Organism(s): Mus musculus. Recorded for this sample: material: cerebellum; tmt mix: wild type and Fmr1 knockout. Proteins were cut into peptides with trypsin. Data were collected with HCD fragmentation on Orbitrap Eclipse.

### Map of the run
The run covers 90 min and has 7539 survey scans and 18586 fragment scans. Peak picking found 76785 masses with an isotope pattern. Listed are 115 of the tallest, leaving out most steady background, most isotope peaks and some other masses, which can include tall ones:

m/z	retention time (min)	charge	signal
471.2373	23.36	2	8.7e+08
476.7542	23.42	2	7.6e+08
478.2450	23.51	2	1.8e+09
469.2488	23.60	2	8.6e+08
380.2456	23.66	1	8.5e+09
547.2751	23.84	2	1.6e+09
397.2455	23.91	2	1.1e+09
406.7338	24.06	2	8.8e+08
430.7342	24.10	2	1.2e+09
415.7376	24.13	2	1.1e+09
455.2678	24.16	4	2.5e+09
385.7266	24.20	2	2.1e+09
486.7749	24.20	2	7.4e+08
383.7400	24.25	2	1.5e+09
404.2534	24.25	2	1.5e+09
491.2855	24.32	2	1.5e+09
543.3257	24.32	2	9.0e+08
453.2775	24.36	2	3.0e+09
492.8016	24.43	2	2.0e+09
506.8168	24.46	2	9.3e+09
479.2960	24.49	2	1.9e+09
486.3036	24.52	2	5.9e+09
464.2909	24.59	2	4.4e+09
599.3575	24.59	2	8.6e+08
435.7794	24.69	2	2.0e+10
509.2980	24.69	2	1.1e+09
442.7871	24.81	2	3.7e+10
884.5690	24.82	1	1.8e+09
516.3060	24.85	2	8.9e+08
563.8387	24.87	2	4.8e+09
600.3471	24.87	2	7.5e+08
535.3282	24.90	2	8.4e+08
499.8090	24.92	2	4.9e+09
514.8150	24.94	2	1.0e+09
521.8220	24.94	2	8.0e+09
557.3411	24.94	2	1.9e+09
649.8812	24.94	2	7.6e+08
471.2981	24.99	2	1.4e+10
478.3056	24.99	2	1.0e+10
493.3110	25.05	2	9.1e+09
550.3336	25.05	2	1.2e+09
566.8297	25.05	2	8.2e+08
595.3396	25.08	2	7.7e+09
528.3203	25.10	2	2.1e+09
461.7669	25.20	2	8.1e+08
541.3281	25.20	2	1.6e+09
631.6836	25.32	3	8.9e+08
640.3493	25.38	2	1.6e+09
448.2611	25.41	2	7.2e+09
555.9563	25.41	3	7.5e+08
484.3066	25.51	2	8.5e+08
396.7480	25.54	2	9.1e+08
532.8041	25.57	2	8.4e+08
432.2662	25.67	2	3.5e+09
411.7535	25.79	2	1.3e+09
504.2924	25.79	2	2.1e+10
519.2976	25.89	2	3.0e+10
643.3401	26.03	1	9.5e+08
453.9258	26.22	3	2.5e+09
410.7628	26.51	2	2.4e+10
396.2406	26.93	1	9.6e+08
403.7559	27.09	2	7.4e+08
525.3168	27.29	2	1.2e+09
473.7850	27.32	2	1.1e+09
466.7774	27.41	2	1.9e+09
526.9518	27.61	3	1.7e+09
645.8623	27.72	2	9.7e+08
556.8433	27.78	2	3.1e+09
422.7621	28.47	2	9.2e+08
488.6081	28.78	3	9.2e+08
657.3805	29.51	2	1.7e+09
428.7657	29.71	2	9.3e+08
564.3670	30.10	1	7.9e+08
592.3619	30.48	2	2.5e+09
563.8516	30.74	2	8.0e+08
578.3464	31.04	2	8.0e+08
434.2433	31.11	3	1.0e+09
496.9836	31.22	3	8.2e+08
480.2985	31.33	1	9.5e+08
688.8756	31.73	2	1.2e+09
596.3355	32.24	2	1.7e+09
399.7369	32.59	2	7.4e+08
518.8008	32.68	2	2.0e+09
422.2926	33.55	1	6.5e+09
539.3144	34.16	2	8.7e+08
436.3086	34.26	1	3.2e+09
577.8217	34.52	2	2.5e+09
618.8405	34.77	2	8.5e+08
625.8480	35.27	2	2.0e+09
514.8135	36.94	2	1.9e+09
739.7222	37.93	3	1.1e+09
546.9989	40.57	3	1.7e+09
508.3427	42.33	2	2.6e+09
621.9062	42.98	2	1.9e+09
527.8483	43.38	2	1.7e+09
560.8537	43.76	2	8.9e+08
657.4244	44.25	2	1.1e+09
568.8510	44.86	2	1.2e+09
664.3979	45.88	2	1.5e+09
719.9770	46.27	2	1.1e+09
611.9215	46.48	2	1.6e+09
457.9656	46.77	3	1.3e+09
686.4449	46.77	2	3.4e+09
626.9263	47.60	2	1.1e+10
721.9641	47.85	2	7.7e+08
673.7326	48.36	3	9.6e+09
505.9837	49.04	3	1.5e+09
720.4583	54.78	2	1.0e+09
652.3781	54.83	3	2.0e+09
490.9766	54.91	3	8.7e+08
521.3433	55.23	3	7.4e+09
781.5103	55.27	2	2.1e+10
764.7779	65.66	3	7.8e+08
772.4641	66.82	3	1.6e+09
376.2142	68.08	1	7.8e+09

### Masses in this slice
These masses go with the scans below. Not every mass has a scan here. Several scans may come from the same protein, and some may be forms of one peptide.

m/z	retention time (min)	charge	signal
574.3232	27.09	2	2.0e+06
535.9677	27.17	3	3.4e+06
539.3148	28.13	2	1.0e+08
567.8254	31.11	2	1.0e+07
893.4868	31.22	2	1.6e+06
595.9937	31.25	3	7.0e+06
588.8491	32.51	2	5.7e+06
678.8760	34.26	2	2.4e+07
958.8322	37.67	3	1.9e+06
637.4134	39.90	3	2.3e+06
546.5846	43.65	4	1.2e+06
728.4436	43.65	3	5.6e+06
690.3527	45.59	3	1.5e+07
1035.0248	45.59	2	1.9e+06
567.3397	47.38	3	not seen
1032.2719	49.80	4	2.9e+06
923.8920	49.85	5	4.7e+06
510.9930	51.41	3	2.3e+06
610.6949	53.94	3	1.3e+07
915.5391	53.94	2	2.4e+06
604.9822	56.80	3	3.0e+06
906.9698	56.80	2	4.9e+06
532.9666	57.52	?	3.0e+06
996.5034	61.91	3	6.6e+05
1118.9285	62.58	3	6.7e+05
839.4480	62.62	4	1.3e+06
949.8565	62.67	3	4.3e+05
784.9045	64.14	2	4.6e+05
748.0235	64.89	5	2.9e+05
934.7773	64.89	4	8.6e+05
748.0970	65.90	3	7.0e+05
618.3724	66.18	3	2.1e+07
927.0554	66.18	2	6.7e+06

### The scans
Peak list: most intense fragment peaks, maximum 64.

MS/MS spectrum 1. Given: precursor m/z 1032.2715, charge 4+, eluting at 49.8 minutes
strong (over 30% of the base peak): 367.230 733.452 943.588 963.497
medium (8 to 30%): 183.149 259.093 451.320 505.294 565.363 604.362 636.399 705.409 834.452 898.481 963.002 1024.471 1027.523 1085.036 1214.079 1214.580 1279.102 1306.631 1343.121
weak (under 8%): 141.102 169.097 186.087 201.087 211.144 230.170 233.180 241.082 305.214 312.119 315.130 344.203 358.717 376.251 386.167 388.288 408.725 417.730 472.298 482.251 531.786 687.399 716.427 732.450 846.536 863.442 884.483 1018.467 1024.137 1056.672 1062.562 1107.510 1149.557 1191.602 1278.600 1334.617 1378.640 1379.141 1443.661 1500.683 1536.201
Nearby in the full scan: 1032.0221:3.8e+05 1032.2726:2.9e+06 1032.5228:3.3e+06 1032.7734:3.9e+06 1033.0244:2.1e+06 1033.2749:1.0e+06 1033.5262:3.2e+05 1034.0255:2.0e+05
Peaks accounted for: 451.320: y1 | 565.363: y2 | 636.399: y3 | 733.452: y4 | 367.230: y4(2+) | 846.536: y5 | 943.588: y6 | 472.298: y6(2+) | 1056.672: y7 | 376.251: b1 | 505.294: b2 | 604.362: b3 | 705.409: b4 | 834.452: b5 | 963.497: b6 | 1062.562: b7 | 1191.602: b8 | 1306.631: b9 | 898.481: b11(2+) | 963.002: b12(2+) | 1027.523: b13(2+) | 1085.036: b14(2+) | 1149.557: b15(2+) | 1214.079: b16(2+) | 1278.600: b17(2+) | 1343.121: b18(2+) | 1378.640: b19(2+) | 716.427: y4-17 | 358.717: y4-17(2+) | 687.399: b4-18 | 1334.617: b18-17(2+) | 141.102: PA-28 internal | 169.097: PA internal | 183.149: LP-28 internal | 186.087: NA internal | 201.087: EA internal | 211.144: LP internal | 241.082: EE-18 internal | 259.093: EE internal | 315.130: AEN internal | 386.167: AENA internal | 305.214: tag ion | 1214.580: b16(2+) 13C | 1279.102: b17(2+) 13C | 1379.141: b19(2+) 13C
Candidates, best first:
- [TMTpro]-AEVTEEVEDGK[TMTpro]EEDEEEEAENALPIPANK[TMTpro], 0.99

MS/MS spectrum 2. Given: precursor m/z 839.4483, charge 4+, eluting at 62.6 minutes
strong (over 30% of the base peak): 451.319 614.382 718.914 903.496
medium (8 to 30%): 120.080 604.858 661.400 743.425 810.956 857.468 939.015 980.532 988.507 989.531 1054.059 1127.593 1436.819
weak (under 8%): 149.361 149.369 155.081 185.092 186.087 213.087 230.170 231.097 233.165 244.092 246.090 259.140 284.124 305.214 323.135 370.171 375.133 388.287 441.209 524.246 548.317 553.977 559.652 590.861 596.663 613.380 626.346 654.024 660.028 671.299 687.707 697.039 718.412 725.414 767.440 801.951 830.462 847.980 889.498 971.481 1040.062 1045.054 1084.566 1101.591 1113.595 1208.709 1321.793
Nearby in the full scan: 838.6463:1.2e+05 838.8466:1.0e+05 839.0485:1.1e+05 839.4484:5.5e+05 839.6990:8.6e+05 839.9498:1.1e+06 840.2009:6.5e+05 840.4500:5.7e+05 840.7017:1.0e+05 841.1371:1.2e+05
Peaks accounted for: 451.319: y1 | 614.382: y2 | 743.425: y3 | 857.468: y4 | 988.507: y5 | 1101.591: y6 | 548.317: b6(2+) | 1208.709: b7 | 604.858: b7(2+) | 1321.793: b8 | 661.400: b8(2+) | 1436.819: b9 | 718.914: b9(2+) | 767.440: b10(2+) | 810.956: b11(2+) | 903.496: b13(2+) | 939.015: b14(2+) | 989.531: b15(2+) | 1054.059: b16(2+) | 1127.593: b17(2+) | 725.414: y3-18 | 971.481: y5-17 | 1084.566: y6-17 | 801.951: b11-18(2+) | 830.462: b12-18(2+) | 980.532: b15-18(2+) | 1045.054: b16-18(2+) | 185.092: PS internal | 186.087: GQ internal | 213.087: DP internal | 231.097: TE internal | 244.092: NE internal | 246.090: MN internal | 370.171: PSGQ internal | 375.133: MNE internal | 441.209: PSGQA internal | 120.080: Imm-F | 305.214: tag ion
Candidates, best first:
- [TMTpro]-FNRYPLIIDPSGQATEFIMNEYK[TMTpro], 0.99

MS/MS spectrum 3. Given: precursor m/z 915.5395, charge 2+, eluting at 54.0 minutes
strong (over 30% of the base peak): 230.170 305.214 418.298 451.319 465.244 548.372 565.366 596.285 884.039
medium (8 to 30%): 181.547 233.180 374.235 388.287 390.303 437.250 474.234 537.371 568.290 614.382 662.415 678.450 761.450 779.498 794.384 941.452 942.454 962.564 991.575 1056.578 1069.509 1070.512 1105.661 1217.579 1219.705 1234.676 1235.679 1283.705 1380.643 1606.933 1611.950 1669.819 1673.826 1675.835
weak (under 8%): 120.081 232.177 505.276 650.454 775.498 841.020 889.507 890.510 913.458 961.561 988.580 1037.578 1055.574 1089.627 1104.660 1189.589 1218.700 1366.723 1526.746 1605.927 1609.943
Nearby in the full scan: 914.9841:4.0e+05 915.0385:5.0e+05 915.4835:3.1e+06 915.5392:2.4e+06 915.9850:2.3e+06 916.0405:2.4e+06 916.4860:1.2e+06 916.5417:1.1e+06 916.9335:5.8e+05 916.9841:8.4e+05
Peaks accounted for: 451.319: y1 | 548.372: y2 | 662.415: y3 | 775.498: y4 | 418.298: b1 | 565.366: b2 | 678.450: b3 | 779.498: b4 | 1055.574: b6 | 991.575: b6-64 | 1104.660: b7-64 | 1218.700: b8-64 | 390.303: a1 | 537.371: a2 | 650.454: a3 | 120.081: Imm-F | 305.214: tag ion
Candidates, best first:
- [TMTpro]-LFLTM[Oxidation]EINPK[TMTpro], 0.99
Looks chimeric with: [TMTpro]-C[Carbamidomethyl]MPTFQFYK[TMTpro]/2 at m/z 915.48, with 596.285: b2 | 614.382: y2 | 761.450: y3 | 794.384: b4 | 889.507: y4 | 941.452: b5 | 1069.509: b6 | 1234.676: y7

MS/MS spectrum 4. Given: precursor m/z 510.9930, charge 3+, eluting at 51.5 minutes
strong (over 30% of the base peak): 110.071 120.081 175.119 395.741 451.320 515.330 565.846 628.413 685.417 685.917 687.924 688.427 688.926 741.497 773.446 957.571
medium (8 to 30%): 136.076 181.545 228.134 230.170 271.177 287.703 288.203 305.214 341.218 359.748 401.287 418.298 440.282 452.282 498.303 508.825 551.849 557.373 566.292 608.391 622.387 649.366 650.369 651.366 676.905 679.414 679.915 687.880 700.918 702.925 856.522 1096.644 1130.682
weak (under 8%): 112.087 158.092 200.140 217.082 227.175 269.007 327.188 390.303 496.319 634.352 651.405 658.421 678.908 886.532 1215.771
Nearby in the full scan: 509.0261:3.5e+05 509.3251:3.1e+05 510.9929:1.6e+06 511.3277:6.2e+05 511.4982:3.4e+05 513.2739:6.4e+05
Peaks accounted for: 175.119: y1 | 288.203: y2 | 401.287: y3 | 515.330: y4 | 628.413: y5 | 741.497: y6 | 856.522: y7 | 957.571: y8 | 418.298: b1 | 287.703: b2(2+) | 395.741: b4(2+) | 452.282: b5(2+) | 508.825: b6(2+) | 1130.682: b7 | 565.846: b7(2+) | 622.387: b8(2+) | 158.092: y1-17 | 271.177: y2-17 | 498.303: y4-17 | 1096.644: y9-17 | 557.373: b2-17 | 658.421: b3-17 | 773.446: b4-17 | 886.532: b5-17 | 390.303: a1 | 200.140: LN-28 internal | 217.082: TD internal | 227.175: LL internal | 228.134: LN internal | 341.218: LLN internal | 112.087: Imm-R-17 | 305.214: tag ion
Candidates, best first:
- [TMTpro]-LRTDLLNIIR, 0.99

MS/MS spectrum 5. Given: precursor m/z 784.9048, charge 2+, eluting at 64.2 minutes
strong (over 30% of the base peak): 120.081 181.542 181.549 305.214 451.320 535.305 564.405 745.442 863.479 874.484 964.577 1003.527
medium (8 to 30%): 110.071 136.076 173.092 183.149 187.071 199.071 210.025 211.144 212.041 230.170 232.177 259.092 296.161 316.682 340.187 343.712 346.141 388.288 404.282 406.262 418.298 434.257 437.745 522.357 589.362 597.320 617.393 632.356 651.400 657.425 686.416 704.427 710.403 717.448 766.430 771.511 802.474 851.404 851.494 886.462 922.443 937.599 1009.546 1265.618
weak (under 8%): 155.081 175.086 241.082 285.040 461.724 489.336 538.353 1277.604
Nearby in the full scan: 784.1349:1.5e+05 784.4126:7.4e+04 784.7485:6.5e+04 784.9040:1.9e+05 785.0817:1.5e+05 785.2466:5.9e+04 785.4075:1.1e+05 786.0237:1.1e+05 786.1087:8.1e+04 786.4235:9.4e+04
Peaks accounted for: 406.262: b1 | 535.305: b2 | 632.356: b3 | 745.442: b4 | 874.484: b5 | 1003.527: b6 | 1265.618: b8 | 717.448: a4 | 340.187: EPL internal | 120.081: Imm-F | 305.214: tag ion
Candidates, best first:
- [TMTpro]-TEPLEEFDTAL, 0.99

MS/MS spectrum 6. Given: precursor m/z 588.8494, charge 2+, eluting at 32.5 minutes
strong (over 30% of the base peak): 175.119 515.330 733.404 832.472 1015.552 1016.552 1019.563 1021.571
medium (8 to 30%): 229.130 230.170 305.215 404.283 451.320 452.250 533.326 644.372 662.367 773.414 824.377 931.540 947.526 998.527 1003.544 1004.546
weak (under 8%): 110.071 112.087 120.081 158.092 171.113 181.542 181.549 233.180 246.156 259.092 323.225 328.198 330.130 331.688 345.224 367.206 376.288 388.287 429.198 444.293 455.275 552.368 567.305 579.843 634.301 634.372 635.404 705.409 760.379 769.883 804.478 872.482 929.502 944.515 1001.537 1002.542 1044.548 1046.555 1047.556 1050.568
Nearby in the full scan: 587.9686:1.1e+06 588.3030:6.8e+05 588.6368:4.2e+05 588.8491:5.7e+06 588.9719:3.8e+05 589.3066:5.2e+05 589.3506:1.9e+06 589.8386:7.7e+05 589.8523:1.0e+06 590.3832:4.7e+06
Peaks accounted for: 175.119: y1 | 246.156: y2 | 345.224: y3 | 444.293: y4 | 515.330: y5 | 644.372: y6 | 773.414: y7 | 404.283: b1 | 533.326: b2 | 662.367: b3 | 733.404: b4 | 832.472: b5 | 931.540: b6 | 158.092: y1-17 | 229.130: y2-17 | 328.198: y3-17 | 376.288: a1 | 634.372: a3 | 705.409: a4 | 804.478: a5 | 579.843: parent-18(2+) | 330.130: EEA internal | 429.198: EEAV internal | 112.087: Imm-R-17 | 305.215: tag ion
Candidates, best first:
- [TMTpro]-VEEAVVAR, 0.99

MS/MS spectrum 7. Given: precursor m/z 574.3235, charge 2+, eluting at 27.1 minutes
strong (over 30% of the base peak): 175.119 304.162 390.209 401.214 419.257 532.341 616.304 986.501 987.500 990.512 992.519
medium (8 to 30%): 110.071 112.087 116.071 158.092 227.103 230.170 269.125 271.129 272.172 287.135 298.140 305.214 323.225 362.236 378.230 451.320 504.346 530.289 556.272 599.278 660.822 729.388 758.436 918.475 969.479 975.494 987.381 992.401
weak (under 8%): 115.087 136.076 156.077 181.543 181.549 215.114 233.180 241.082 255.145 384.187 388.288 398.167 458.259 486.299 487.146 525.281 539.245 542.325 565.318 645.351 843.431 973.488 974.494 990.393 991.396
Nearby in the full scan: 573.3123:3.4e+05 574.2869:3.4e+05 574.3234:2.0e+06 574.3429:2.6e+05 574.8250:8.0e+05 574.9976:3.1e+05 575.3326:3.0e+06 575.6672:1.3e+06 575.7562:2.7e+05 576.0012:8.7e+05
Peaks accounted for: 175.119: y1 | 390.209: y4 | 616.304: y6 | 729.388: y7 | 419.257: b1 | 532.341: b2 | 758.436: b4 | 158.092: y1-17 | 215.114: y2-17 | 599.278: y6-17 | 504.346: a2 | 565.318: parent-18(2+) | 298.140: PEA internal | 112.087: Imm-R-17 | 305.214: tag ion
Candidates, best first:
- [TMTpro]-NIPEASGR, 0.95

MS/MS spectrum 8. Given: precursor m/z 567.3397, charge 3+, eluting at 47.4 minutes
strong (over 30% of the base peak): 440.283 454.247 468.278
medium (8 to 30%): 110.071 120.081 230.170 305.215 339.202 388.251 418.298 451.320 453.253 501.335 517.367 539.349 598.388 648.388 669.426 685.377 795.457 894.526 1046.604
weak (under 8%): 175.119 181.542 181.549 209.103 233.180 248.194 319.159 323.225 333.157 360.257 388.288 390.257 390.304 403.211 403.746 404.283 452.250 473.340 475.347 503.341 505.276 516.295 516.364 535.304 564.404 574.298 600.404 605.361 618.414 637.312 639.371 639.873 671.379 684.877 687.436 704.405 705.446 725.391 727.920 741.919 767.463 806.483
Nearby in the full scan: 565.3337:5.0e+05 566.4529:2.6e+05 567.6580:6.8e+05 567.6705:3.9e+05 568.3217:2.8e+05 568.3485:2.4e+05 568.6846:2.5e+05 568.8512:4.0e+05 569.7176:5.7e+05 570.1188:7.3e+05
Peaks accounted for: 451.320: y1 | 598.388: y2 | 669.426: y3 | 806.483: y4 | 403.746: y4(2+) | 535.304: b2 | 648.388: b3 | 795.457: b4 | 894.526: b5 | 516.295: b6(2+) | 639.371: y8-17(2+) | 767.463: a4 | 110.071: Imm-H | 120.081: Imm-F | 305.215: tag ion | 639.873: y8-17(2+) 13C
Candidates, best first:
- [TMTpro]-TELFVHAFK[TMTpro], 0.99

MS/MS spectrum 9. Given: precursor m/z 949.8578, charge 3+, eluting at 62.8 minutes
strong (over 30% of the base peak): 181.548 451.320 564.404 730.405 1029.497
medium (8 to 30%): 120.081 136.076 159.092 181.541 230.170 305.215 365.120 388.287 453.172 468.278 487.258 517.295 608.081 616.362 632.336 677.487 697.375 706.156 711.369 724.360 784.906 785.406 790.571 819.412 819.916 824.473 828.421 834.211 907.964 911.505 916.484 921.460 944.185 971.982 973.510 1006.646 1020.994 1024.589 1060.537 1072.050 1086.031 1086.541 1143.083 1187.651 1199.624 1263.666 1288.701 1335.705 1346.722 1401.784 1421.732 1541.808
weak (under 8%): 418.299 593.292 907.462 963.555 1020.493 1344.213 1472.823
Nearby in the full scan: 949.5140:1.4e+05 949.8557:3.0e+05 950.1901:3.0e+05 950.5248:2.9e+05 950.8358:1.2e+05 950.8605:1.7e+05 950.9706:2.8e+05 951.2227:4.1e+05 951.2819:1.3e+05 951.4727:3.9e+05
Peaks accounted for: 451.320: y1 | 564.404: y2 | 677.487: y3 | 790.571: y4 | 1006.646: y6 | 468.278: b1 | 963.555: b5 | 1263.666: b8 | 632.336: b8(2+) | 1421.732: b10 | 711.369: b10(2+) | 784.906: b11(2+) | 828.421: b12(2+) | 921.460: b13(2+) | 971.982: b14(2+) | 1029.497: b15(2+) | 1086.031: b16(2+) | 819.412: b12-18(2+) | 1020.493: b15-18(2+) | 944.185: parent-17(3+) | 120.081: Imm-F | 136.076: Imm-Y | 159.092: Imm-W | 305.215: tag ion | 785.406: b11(2+) 13C | 819.916: b12-18(2+) 13C | 1020.994: b15-18(2+) 13C | 1086.541: b16(2+) 13C
Candidates, best first:
- [TMTpro]-YIRPEGQDSAFSWTDLLIK[TMTpro], 0.99

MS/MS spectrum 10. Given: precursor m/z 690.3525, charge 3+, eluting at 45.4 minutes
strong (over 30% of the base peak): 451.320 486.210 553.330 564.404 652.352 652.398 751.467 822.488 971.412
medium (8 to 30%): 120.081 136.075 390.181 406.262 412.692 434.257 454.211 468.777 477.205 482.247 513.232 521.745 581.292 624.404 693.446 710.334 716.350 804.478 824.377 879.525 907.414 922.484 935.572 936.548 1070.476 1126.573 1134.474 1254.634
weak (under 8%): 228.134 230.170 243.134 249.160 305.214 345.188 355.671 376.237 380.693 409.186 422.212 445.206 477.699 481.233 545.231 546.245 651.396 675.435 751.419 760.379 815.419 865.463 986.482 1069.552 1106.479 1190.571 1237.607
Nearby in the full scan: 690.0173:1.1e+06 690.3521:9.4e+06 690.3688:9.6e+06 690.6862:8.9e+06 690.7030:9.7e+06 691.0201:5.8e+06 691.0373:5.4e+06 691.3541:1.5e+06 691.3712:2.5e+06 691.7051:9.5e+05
Peaks accounted for: 451.320: y1 | 564.404: y2 | 693.446: y3 | 822.488: y4 | 935.572: y5 | 434.257: b1 | 581.292: b2 | 710.334: b3 | 824.377: b4 | 971.412: b5 | 1134.474: b6 | 675.435: y3-18 | 804.478: y4-18 | 760.379: b4-64 | 907.414: b5-64 | 1070.476: b6-64 | 406.262: a1 | 1106.479: a6 | 136.075: Imm-Y | 305.214: tag ion
Candidates, best first:
- [TMTpro]-EM[Oxidation]ENM[Oxidation]YIEELK[TMTpro], 0.99

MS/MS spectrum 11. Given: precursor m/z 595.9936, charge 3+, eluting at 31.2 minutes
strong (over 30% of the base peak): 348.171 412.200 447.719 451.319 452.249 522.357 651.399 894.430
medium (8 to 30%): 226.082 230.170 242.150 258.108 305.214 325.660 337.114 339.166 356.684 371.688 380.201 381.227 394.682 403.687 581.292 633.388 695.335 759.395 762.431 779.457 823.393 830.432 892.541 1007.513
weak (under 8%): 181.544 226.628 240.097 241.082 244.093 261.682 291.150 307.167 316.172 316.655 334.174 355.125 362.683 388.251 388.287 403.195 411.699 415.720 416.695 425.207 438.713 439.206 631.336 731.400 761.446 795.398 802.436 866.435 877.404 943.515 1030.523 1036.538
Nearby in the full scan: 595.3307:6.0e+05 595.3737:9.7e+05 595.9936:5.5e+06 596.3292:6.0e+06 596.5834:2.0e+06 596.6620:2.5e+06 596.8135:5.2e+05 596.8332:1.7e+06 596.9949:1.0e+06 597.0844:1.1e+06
Peaks accounted for: 451.319: y1 | 522.357: y2 | 261.682: y2(2+) | 651.399: y3 | 779.457: y4 | 892.541: y5 | 452.249: b1 | 581.292: b2 | 695.335: b3 | 823.393: b4 | 894.430: b5 | 1007.513: b6 | 633.388: y3-18 | 761.446: y4-18 | 762.431: y4-17 | 381.227: y4-18(2+) | 631.336: b3-64 | 759.395: b4-64 | 830.432: b5-64 | 877.404: b5-17 | 943.515: b6-64 | 795.398: a4 | 866.435: a5 | 226.082: EN-18 internal | 240.097: QE-18 internal | 242.150: LQ internal | 244.093: EN internal | 258.108: QE internal | 305.214: tag ion
Candidates, best first:
- [TMTpro]-M[Oxidation]ENQALQEAK[TMTpro], 0.99

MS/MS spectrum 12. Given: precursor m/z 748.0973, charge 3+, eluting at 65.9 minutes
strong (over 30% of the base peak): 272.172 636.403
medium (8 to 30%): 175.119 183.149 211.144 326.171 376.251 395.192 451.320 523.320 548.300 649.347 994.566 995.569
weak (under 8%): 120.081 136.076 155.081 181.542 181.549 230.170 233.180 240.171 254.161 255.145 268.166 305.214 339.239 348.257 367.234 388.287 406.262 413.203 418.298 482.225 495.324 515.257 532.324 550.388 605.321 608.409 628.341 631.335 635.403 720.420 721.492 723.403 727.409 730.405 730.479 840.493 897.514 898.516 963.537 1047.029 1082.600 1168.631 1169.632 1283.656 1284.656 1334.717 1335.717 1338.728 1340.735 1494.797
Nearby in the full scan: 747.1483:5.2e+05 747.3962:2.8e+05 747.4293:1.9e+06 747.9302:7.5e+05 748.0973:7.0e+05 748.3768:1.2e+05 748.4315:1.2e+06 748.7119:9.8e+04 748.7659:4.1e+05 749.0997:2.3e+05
Peaks accounted for: 175.119: y1 | 272.172: y2 | 515.257: y4 | 628.341: y5 | 727.409: y6 | 840.493: y7 | 897.514: y8 | 994.566: y9 | 1168.631: y11 | 1283.656: y12 | 376.251: b1 | 523.320: b2 | 636.403: b3 | 254.161: y2-18 | 255.145: y2-17 | 348.257: a1 | 495.324: a2 | 608.409: a3 | 155.081: PG internal | 183.149: IP-28 internal | 211.144: IP internal | 268.166: PGI internal | 326.171: PLD internal | 367.234: PGIV internal | 413.203: PLDS internal | 120.081: Imm-F | 305.214: tag ion | 898.516: y8 13C | 995.569: y9 13C | 1169.632: y11 13C
Candidates, best first:
- [TMTpro]-AFLIPLDSSPGIVLQDPR, 0.99

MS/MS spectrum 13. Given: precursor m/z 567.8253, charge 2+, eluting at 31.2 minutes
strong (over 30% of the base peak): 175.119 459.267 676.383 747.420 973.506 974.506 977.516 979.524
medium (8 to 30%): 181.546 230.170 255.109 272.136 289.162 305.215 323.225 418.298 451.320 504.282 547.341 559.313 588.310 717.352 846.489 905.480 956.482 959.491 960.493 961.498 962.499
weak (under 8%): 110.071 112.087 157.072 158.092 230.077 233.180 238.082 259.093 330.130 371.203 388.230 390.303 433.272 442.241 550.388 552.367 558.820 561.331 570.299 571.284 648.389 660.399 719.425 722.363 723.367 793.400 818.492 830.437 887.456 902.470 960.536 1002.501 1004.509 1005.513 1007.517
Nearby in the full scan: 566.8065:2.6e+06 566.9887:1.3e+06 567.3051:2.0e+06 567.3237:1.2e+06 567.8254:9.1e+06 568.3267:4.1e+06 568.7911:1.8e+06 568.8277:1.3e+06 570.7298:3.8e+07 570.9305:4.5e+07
Peaks accounted for: 175.119: y1 | 289.162: y2 | 388.230: y3 | 459.267: y4 | 588.310: y5 | 717.352: y6 | 418.298: b1 | 547.341: b2 | 676.383: b3 | 747.420: b4 | 846.489: b5 | 960.536: b6 | 158.092: y1-17 | 272.136: y2-17 | 371.203: y3-17 | 442.241: y4-17 | 570.299: y5-18 | 571.284: y5-17 | 390.303: a1 | 648.389: a3 | 719.425: a4 | 818.492: a5 | 558.820: parent-18(2+) | 559.313: parent-17(2+) | 330.130: EEA internal | 112.087: Imm-R-17 | 305.215: tag ion
Candidates, best first:
- [TMTpro]-LEEAVNR, 0.99

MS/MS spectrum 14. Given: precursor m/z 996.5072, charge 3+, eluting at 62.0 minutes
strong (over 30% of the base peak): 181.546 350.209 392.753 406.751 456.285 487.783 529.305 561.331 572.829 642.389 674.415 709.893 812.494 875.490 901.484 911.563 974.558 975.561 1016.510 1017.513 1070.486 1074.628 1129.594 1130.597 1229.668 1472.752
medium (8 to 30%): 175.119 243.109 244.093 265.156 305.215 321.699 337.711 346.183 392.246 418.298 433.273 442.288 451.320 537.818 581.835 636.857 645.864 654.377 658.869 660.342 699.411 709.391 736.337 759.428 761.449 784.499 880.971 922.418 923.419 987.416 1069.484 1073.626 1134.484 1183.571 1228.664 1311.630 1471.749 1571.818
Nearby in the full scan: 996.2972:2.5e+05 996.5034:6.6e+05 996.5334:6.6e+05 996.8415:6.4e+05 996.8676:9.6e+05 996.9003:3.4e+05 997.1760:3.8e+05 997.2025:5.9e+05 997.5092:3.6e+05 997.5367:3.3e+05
Peaks accounted for: 175.119: y1 | 433.273: b1 | 561.331: b2 | 674.415: b3 | 761.449: b4 | 875.490: b5 | 974.558: b6 | 1073.626: b7 | 736.337: y6-64 | 922.418: y7-64 | 1069.484: y8-64 | 305.215: tag ion | 923.419: y7-64 13C | 975.561: b6 13C | 1070.486: y8-64 13C
Candidates, best first:
- [TMTpro]-QQISNVVNQANLQLFWNM[Oxidation]YNSR, 0.90
Looks chimeric with: [TMTpro]-SHIGLVYSQQVNEVLDQLNSLNGR/3 at m/z 996.54, with 346.183: y3 | 529.305: b2 | 642.389: b3 | 660.342: y6 | 699.411: b4 | 812.494: b5 | 901.484: y8 | 911.563: b6 | 1016.510: y9 | 1074.628: b7 | 1129.594: y10 | 1228.664: y11 | 1471.749: y13

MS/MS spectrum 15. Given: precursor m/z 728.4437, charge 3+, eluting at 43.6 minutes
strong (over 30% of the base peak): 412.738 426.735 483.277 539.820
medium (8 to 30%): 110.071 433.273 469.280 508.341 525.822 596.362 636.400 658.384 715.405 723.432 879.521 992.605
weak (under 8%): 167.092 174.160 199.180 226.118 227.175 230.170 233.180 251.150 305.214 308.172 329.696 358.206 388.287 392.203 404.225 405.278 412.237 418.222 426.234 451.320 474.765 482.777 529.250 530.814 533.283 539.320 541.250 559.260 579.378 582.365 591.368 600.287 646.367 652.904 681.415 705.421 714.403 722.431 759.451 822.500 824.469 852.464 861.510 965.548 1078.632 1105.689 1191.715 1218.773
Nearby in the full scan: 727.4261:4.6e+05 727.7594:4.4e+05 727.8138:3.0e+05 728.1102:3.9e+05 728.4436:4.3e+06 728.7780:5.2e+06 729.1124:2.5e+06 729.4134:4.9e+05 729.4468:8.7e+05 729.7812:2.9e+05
Peaks accounted for: 451.320: y1 | 508.341: y2 | 579.378: y3 | 636.400: y4 | 723.432: y5 | 822.500: y6 | 879.521: y7 | 992.605: y8 | 1105.689: y9 | 1218.773: y10 | 433.273: b1 | 658.384: b3 | 715.405: b4 | 852.464: b5 | 426.735: b5(2+) | 965.548: b6 | 483.277: b6(2+) | 1078.632: b7 | 539.820: b7(2+) | 1191.715: b8 | 596.362: b8(2+) | 652.904: b9(2+) | 681.415: b10(2+) | 705.421: y5-18 | 861.510: y7-18 | 418.222: b5-17(2+) | 474.765: b6-17(2+) | 530.814: b7-18(2+) | 405.278: a1 | 824.469: a5 | 199.180: LL-28 internal | 226.118: PQ internal | 227.175: LL internal | 251.150: HL internal | 308.172: GHL internal | 533.283: PQGHL internal | 646.367: PQGHLL internal | 110.071: Imm-H | 305.214: tag ion
Candidates, best first:
- [TMTpro]-QPQGHLLLIGVSGAGK[TMTpro], 0.99

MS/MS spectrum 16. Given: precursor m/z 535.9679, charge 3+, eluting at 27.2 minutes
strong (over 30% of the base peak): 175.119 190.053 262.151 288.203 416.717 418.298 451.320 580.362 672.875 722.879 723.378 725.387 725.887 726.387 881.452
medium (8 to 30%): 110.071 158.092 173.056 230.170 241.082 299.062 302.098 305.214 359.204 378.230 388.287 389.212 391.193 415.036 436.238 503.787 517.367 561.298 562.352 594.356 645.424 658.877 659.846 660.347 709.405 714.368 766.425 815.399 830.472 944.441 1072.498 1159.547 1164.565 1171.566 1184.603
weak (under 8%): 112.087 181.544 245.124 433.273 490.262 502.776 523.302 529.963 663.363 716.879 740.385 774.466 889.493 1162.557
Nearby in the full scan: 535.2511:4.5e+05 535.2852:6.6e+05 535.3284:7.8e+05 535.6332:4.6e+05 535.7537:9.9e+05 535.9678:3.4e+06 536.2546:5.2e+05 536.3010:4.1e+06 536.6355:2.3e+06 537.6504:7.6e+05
Peaks accounted for: 175.119: y1 | 262.151: y2 | 391.193: y3 | 490.262: y4 | 561.298: y5 | 359.204: y6(2+) | 416.717: y7(2+) | 418.298: b1 | 517.367: b2 | 645.424: b3 | 774.466: b4 | 889.493: b5 | 523.302: b6(2+) | 672.875: b9(2+) | 158.092: y1-17 | 245.124: y2-17 | 815.399: y7-17 | 944.441: y8-17 | 1072.498: y9-17 | 1171.566: y10-17 | 529.963: parent-18(3+) | 112.087: Imm-R-17 | 305.214: tag ion
Candidates, best first:
- [TMTpro]-IVQEDRAVESR, 0.99

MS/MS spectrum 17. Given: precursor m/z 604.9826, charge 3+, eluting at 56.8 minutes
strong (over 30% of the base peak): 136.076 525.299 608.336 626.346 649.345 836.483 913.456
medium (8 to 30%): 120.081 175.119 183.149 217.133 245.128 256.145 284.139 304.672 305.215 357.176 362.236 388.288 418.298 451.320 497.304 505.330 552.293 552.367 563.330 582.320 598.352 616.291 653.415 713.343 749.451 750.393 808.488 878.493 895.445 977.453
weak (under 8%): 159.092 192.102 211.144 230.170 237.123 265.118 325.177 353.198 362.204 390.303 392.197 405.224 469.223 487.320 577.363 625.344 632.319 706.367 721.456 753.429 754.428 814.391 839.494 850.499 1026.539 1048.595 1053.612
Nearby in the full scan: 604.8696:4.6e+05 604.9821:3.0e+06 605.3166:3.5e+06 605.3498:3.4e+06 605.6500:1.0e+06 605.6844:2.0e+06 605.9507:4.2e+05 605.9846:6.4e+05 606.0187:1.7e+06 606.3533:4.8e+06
Peaks accounted for: 175.119: y1 | 469.223: y3 | 616.291: y4 | 713.343: y5 | 357.176: y5(2+) | 814.391: y6 | 977.453: y7 | 362.236: b1 | 525.299: b2 | 626.346: b3 | 836.483: b5 | 405.224: y3-64 | 552.293: y4-64 | 649.345: y5-64 | 325.177: y5-64(2+) | 750.393: y6-64 | 913.456: y7-64 | 1026.539: y8-64 | 608.336: b3-18 | 497.304: a2 | 598.352: a3 | 808.488: a5 | 183.149: PI-28 internal | 211.144: PI internal | 217.133: PF-28 internal | 237.123: YT-28 internal | 245.128: PF internal | 265.118: YT internal | 392.197: PFF internal | 120.081: Imm-F | 136.076: Imm-Y | 305.215: tag ion
Candidates, best first:
- [TMTpro]-GYTPIYTPFFM[Oxidation]R, 0.99

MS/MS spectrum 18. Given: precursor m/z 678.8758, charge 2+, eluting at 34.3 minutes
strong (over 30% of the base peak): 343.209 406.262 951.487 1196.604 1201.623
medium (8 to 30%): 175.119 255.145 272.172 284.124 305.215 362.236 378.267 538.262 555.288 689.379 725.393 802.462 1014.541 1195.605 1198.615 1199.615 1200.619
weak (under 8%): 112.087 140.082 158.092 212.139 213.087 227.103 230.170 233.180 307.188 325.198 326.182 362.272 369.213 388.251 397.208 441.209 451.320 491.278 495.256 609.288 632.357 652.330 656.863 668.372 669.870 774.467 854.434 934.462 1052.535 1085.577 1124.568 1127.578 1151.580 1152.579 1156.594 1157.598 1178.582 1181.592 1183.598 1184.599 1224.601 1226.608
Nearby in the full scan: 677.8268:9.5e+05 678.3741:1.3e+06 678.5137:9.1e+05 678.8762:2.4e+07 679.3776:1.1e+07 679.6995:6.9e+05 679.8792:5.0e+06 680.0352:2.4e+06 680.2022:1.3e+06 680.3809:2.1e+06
Peaks accounted for: 175.119: y1 | 272.172: y2 | 343.209: y3 | 555.288: y5 | 668.372: y6 | 725.393: y7 | 854.434: y8 | 951.487: y9 | 406.262: b1 | 632.357: b3 | 689.379: b4 | 802.462: b5 | 1014.541: b7 | 1085.577: b8 | 158.092: y1-17 | 255.145: y2-17 | 325.198: y3-18 | 326.182: y3-17 | 441.209: y4-17 | 538.262: y5-17 | 934.462: y9-17 | 378.267: a1 | 774.467: a5 | 669.870: parent-18(2+) | 213.087: PD internal | 227.103: PE internal | 284.124: PEG internal | 397.208: PEGL internal | 609.288: PEGLPD internal | 112.087: Imm-R-17 | 305.215: tag ion
Candidates, best first:
- [TMTpro]-TPEGLPDAPR, 0.99

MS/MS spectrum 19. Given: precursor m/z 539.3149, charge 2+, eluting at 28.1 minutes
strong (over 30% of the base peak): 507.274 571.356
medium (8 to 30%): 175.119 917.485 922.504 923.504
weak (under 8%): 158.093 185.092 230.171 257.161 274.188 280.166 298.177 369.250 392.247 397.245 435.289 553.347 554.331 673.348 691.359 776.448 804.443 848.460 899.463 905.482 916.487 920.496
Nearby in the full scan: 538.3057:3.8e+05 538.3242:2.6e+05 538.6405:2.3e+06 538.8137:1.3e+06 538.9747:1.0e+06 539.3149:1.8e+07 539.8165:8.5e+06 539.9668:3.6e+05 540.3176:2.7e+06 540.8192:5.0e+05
Peaks accounted for: 175.119: y1 | 274.188: y2 | 571.356: y5 | 392.247: b1 | 507.274: b2 | 691.359: b4 | 804.443: b5 | 158.093: y1-17 | 257.161: y2-17 | 553.347: y5-18 | 554.331: y5-17 | 673.348: b4-18 | 776.448: a5 | 185.092: PS internal | 280.166: PSI-18 internal | 298.177: PSI internal | 397.245: PSIV internal
Candidates, best first:
- [TMTpro]-SDPSIVR, 0.99

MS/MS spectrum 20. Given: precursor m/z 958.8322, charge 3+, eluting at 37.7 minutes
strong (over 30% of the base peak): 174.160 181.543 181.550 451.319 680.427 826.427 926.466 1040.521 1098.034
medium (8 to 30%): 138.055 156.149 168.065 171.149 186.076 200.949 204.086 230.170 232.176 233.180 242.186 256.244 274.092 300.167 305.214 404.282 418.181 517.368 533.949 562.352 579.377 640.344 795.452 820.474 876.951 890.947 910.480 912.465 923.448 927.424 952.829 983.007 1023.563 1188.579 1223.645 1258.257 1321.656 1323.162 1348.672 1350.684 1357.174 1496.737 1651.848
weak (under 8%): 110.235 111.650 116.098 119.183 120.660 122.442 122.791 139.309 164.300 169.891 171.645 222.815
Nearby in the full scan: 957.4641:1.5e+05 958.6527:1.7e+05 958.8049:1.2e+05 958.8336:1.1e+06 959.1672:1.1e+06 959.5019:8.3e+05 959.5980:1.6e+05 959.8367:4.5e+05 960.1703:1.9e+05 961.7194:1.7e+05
Peaks accounted for: 451.319: y1 | 579.377: y2 | 680.427: y3 | 795.452: y4 | 910.480: y5 | 1023.563: y6 | 1223.645: y8 | 1496.737: y11 | 404.282: b1 | 517.368: b2 | 820.474: b5 | 640.344: b9(2+) | 1651.848: b13 | 826.427: b13(2+) | 890.947: b14(2+) | 926.466: b15(2+) | 983.007: b16(2+) | 1040.521: b17(2+) | 1098.034: b18(2+) | 562.352: y2-17 | 952.829: parent-18(3+) | 305.214: tag ion
Candidates, best first:
- [TMTpro]-VITSDRSSEVGTDEALDDTQK[TMTpro], 0.99

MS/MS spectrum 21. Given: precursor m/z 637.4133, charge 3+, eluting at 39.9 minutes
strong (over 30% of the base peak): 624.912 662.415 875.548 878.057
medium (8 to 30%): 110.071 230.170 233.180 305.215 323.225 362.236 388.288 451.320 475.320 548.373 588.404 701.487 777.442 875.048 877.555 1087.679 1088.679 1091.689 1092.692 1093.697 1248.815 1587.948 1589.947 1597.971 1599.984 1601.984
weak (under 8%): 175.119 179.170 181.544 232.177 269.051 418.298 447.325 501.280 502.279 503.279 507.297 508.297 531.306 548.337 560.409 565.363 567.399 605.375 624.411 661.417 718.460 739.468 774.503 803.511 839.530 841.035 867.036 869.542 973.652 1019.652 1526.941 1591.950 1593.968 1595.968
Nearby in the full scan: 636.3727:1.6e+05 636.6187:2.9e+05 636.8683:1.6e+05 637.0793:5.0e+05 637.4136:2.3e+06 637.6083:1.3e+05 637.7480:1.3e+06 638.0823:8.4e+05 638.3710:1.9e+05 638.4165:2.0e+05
Peaks accounted for: 451.320: y1 | 777.442: y3 | 605.375: y4(2+) | 418.298: b1 | 588.404: b3 | 701.487: b4 | 567.399: b5(2+) | 560.409: a3 | 305.215: tag ion
Candidates, best first:
- [TMTpro]-LAVLK[TMTpro]YYK[TMTpro], 0.90

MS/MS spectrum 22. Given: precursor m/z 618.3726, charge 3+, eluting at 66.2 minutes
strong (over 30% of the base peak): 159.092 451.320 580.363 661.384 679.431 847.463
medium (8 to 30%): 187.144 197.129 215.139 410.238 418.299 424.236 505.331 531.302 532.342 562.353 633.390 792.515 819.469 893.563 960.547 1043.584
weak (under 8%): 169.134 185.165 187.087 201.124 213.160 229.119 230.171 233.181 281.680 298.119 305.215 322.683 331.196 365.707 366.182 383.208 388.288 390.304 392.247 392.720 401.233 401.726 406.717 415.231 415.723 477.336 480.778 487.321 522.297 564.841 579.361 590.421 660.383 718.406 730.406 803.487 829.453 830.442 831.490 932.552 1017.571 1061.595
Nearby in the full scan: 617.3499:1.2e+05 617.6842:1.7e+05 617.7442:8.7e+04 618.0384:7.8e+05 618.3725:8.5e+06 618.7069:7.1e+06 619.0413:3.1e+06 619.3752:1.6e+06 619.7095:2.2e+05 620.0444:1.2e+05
Peaks accounted for: 451.320: y1 | 580.363: y2 | 679.431: y3 | 792.515: y4 | 893.563: y5 | 718.406: y9(2+) | 418.299: b1 | 532.342: b2 | 661.384: b3 | 847.463: b4 | 960.547: b5 | 1061.595: b6 | 562.353: y2-18 | 281.680: y2-18(2+) | 829.453: b4-18 | 830.442: b4-17 | 1043.584: b6-18 | 390.304: a1 | 633.390: a3 | 819.469: a4 | 932.552: a5 | 185.165: LV-28 internal | 187.144: LT-28 internal | 197.129: LT-18 internal | 201.124: VE-28 internal | 213.160: LV internal | 215.139: LT internal | 229.119: VE internal | 159.092: Imm-W | 305.215: tag ion
Candidates, best first:
- [TMTpro]-INEWLTLVEK[TMTpro], 0.99

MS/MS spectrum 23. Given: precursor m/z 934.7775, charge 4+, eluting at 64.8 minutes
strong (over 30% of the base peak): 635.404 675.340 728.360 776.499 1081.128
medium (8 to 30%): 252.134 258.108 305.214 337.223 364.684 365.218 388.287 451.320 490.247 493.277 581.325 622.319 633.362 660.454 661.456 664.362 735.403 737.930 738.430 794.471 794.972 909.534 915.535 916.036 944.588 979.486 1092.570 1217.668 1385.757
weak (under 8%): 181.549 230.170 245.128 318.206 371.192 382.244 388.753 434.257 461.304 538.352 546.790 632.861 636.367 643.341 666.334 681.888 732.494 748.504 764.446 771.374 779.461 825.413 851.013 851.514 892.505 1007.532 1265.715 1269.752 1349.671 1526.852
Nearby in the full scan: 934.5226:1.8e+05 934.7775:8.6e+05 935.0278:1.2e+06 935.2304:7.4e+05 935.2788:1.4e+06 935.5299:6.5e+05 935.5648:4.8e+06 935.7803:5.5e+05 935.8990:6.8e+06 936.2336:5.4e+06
Peaks accounted for: 451.320: y1 | 538.352: y2 | 635.404: y3 | 318.206: y3(2+) | 764.446: y4 | 892.505: y5 | 1007.532: y6 | 1217.668: y8 | 1385.757: y10 | 909.534: y11(2+) | 1081.128: y14(2+) | 434.257: b1 | 581.325: b2 | 728.360: b3 | 825.413: b4 | 979.486: b6 | 1092.570: b7 | 1349.671: b9 | 664.362: b3-64 | 245.128: PF internal | 252.134: PPG internal | 258.108: QE internal | 365.218: PPGL internal | 371.192: LQE internal | 493.277: PPGLQ internal | 622.319: PPGLQE internal | 776.499: PFVK[TMTpro] internal | 944.588: PFVK[TMTpro]PA internal | 305.214: tag ion
Candidates, best first:
- [TMTpro]-EFM[Oxidation]PPGLQELIPFVK[TMTpro]PAPIDQEPSK[TMTpro], 0.99

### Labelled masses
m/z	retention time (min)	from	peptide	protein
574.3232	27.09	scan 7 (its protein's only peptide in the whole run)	[TMTpro]-NIPEASGR	Tnrc6a (rests on one peptide)
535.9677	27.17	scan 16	[TMTpro]-IVQEDRAVESR	Dync1h1
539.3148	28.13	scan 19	[TMTpro]-SDPSIVR	Hpcal1 (or a close relative)
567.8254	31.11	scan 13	[TMTpro]-LEEAVNR	Terf2
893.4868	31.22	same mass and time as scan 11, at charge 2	[TMTpro]-M[Oxidation]ENQALQEAK[TMTpro]	Arfgef1
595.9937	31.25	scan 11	[TMTpro]-M[Oxidation]ENQALQEAK[TMTpro]	Arfgef1
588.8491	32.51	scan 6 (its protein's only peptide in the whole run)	[TMTpro]-VEEAVVAR	Rrs1 (rests on one peptide)
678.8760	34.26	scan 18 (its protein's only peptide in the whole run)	[TMTpro]-TPEGLPDAPR	Sorl1 (rests on one peptide)
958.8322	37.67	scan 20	[TMTpro]-VITSDRSSEVGTDEALDDTQK[TMTpro]	Slk
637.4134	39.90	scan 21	[TMTpro]-LAVLK[TMTpro]YYK[TMTpro]	Rps27a
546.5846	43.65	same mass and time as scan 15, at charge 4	[TMTpro]-QPQGHLLLIGVSGAGK[TMTpro]	Dync1h1
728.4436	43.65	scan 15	[TMTpro]-QPQGHLLLIGVSGAGK[TMTpro]	Dync1h1
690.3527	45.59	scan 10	[TMTpro]-EM[Oxidation]ENM[Oxidation]YIEELK[TMTpro]	Cadps
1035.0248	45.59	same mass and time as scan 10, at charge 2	[TMTpro]-EM[Oxidation]ENM[Oxidation]YIEELK[TMTpro]	Cadps
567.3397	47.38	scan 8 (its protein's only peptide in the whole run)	[TMTpro]-TELFVHAFK[TMTpro]	Inpp4b (rests on one peptide)
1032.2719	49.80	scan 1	[TMTpro]-AEVTEEVEDGK[TMTpro]EEDEEEEAENALPIPANK[TMTpro]	Slk
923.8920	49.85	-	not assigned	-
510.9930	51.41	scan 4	[TMTpro]-LRTDLLNIIR	Terf2
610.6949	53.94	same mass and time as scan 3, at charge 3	[TMTpro]-LFLTM[Oxidation]EINPK[TMTpro]	Dync1h1
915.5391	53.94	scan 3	[TMTpro]-LFLTM[Oxidation]EINPK[TMTpro]	Dync1h1
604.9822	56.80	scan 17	[TMTpro]-GYTPIYTPFFM[Oxidation]R	Sars1
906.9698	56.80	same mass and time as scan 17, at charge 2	[TMTpro]-GYTPIYTPFFM[Oxidation]R	Sars1
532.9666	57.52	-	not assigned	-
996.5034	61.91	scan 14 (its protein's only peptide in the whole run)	[TMTpro]-QQISNVVNQANLQLFWNM[Oxidation]YNSR	Ndrg4 (rests on one peptide)
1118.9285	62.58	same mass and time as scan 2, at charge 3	[TMTpro]-FNRYPLIIDPSGQATEFIMNEYK[TMTpro]	Dync1h1
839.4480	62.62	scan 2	[TMTpro]-FNRYPLIIDPSGQATEFIMNEYK[TMTpro]	Dync1h1
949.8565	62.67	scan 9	[TMTpro]-YIRPEGQDSAFSWTDLLIK[TMTpro]	Mars1
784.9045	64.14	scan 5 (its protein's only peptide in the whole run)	[TMTpro]-TEPLEEFDTAL	Phlpp2 (rests on one peptide)
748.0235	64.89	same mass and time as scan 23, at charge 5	[TMTpro]-EFM[Oxidation]PPGLQELIPFVK[TMTpro]PAPIDQEPSK[TMTpro]	Sars1
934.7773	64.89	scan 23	[TMTpro]-EFM[Oxidation]PPGLQELIPFVK[TMTpro]PAPIDQEPSK[TMTpro]	Sars1
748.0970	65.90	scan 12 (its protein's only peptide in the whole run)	[TMTpro]-AFLIPLDSSPGIVLQDPR	Zc3h6 (rests on one peptide)
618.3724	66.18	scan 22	[TMTpro]-INEWLTLVEK[TMTpro]	Dync1h1
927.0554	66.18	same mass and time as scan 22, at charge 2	[TMTpro]-INEWLTLVEK[TMTpro]	Dync1h1

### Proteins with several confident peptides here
- Scans 1 and 20: 2 peptides of STE20-like serine/threonine-protein kinase (Slk, O54988). These scans cover residues 309-337 and 536-556 of its 1233 residues.
- Scans 2, 3, 15, 16 and 22: 5 peptides of Cytoplasmic dynein 1 heavy chain 1 (Dync1h1, Q9JHU4). These scans cover residues 1241-1251, 1696-1705, 2926-2941, 3581-3603 and 4122-4131 of its 4644 residues.
- Scans 4 and 13: 2 peptides of Telomeric repeat-binding factor 2 (Terf2, O35144). These scans cover residues 93-99 and 236-245 of its 541 residues.
- Scans 17 and 23: 2 peptides of Serine--tRNA ligase, cytoplasmic (Sars1, P26638). These scans cover residues 219-230 and 458-482 of its 512 residues.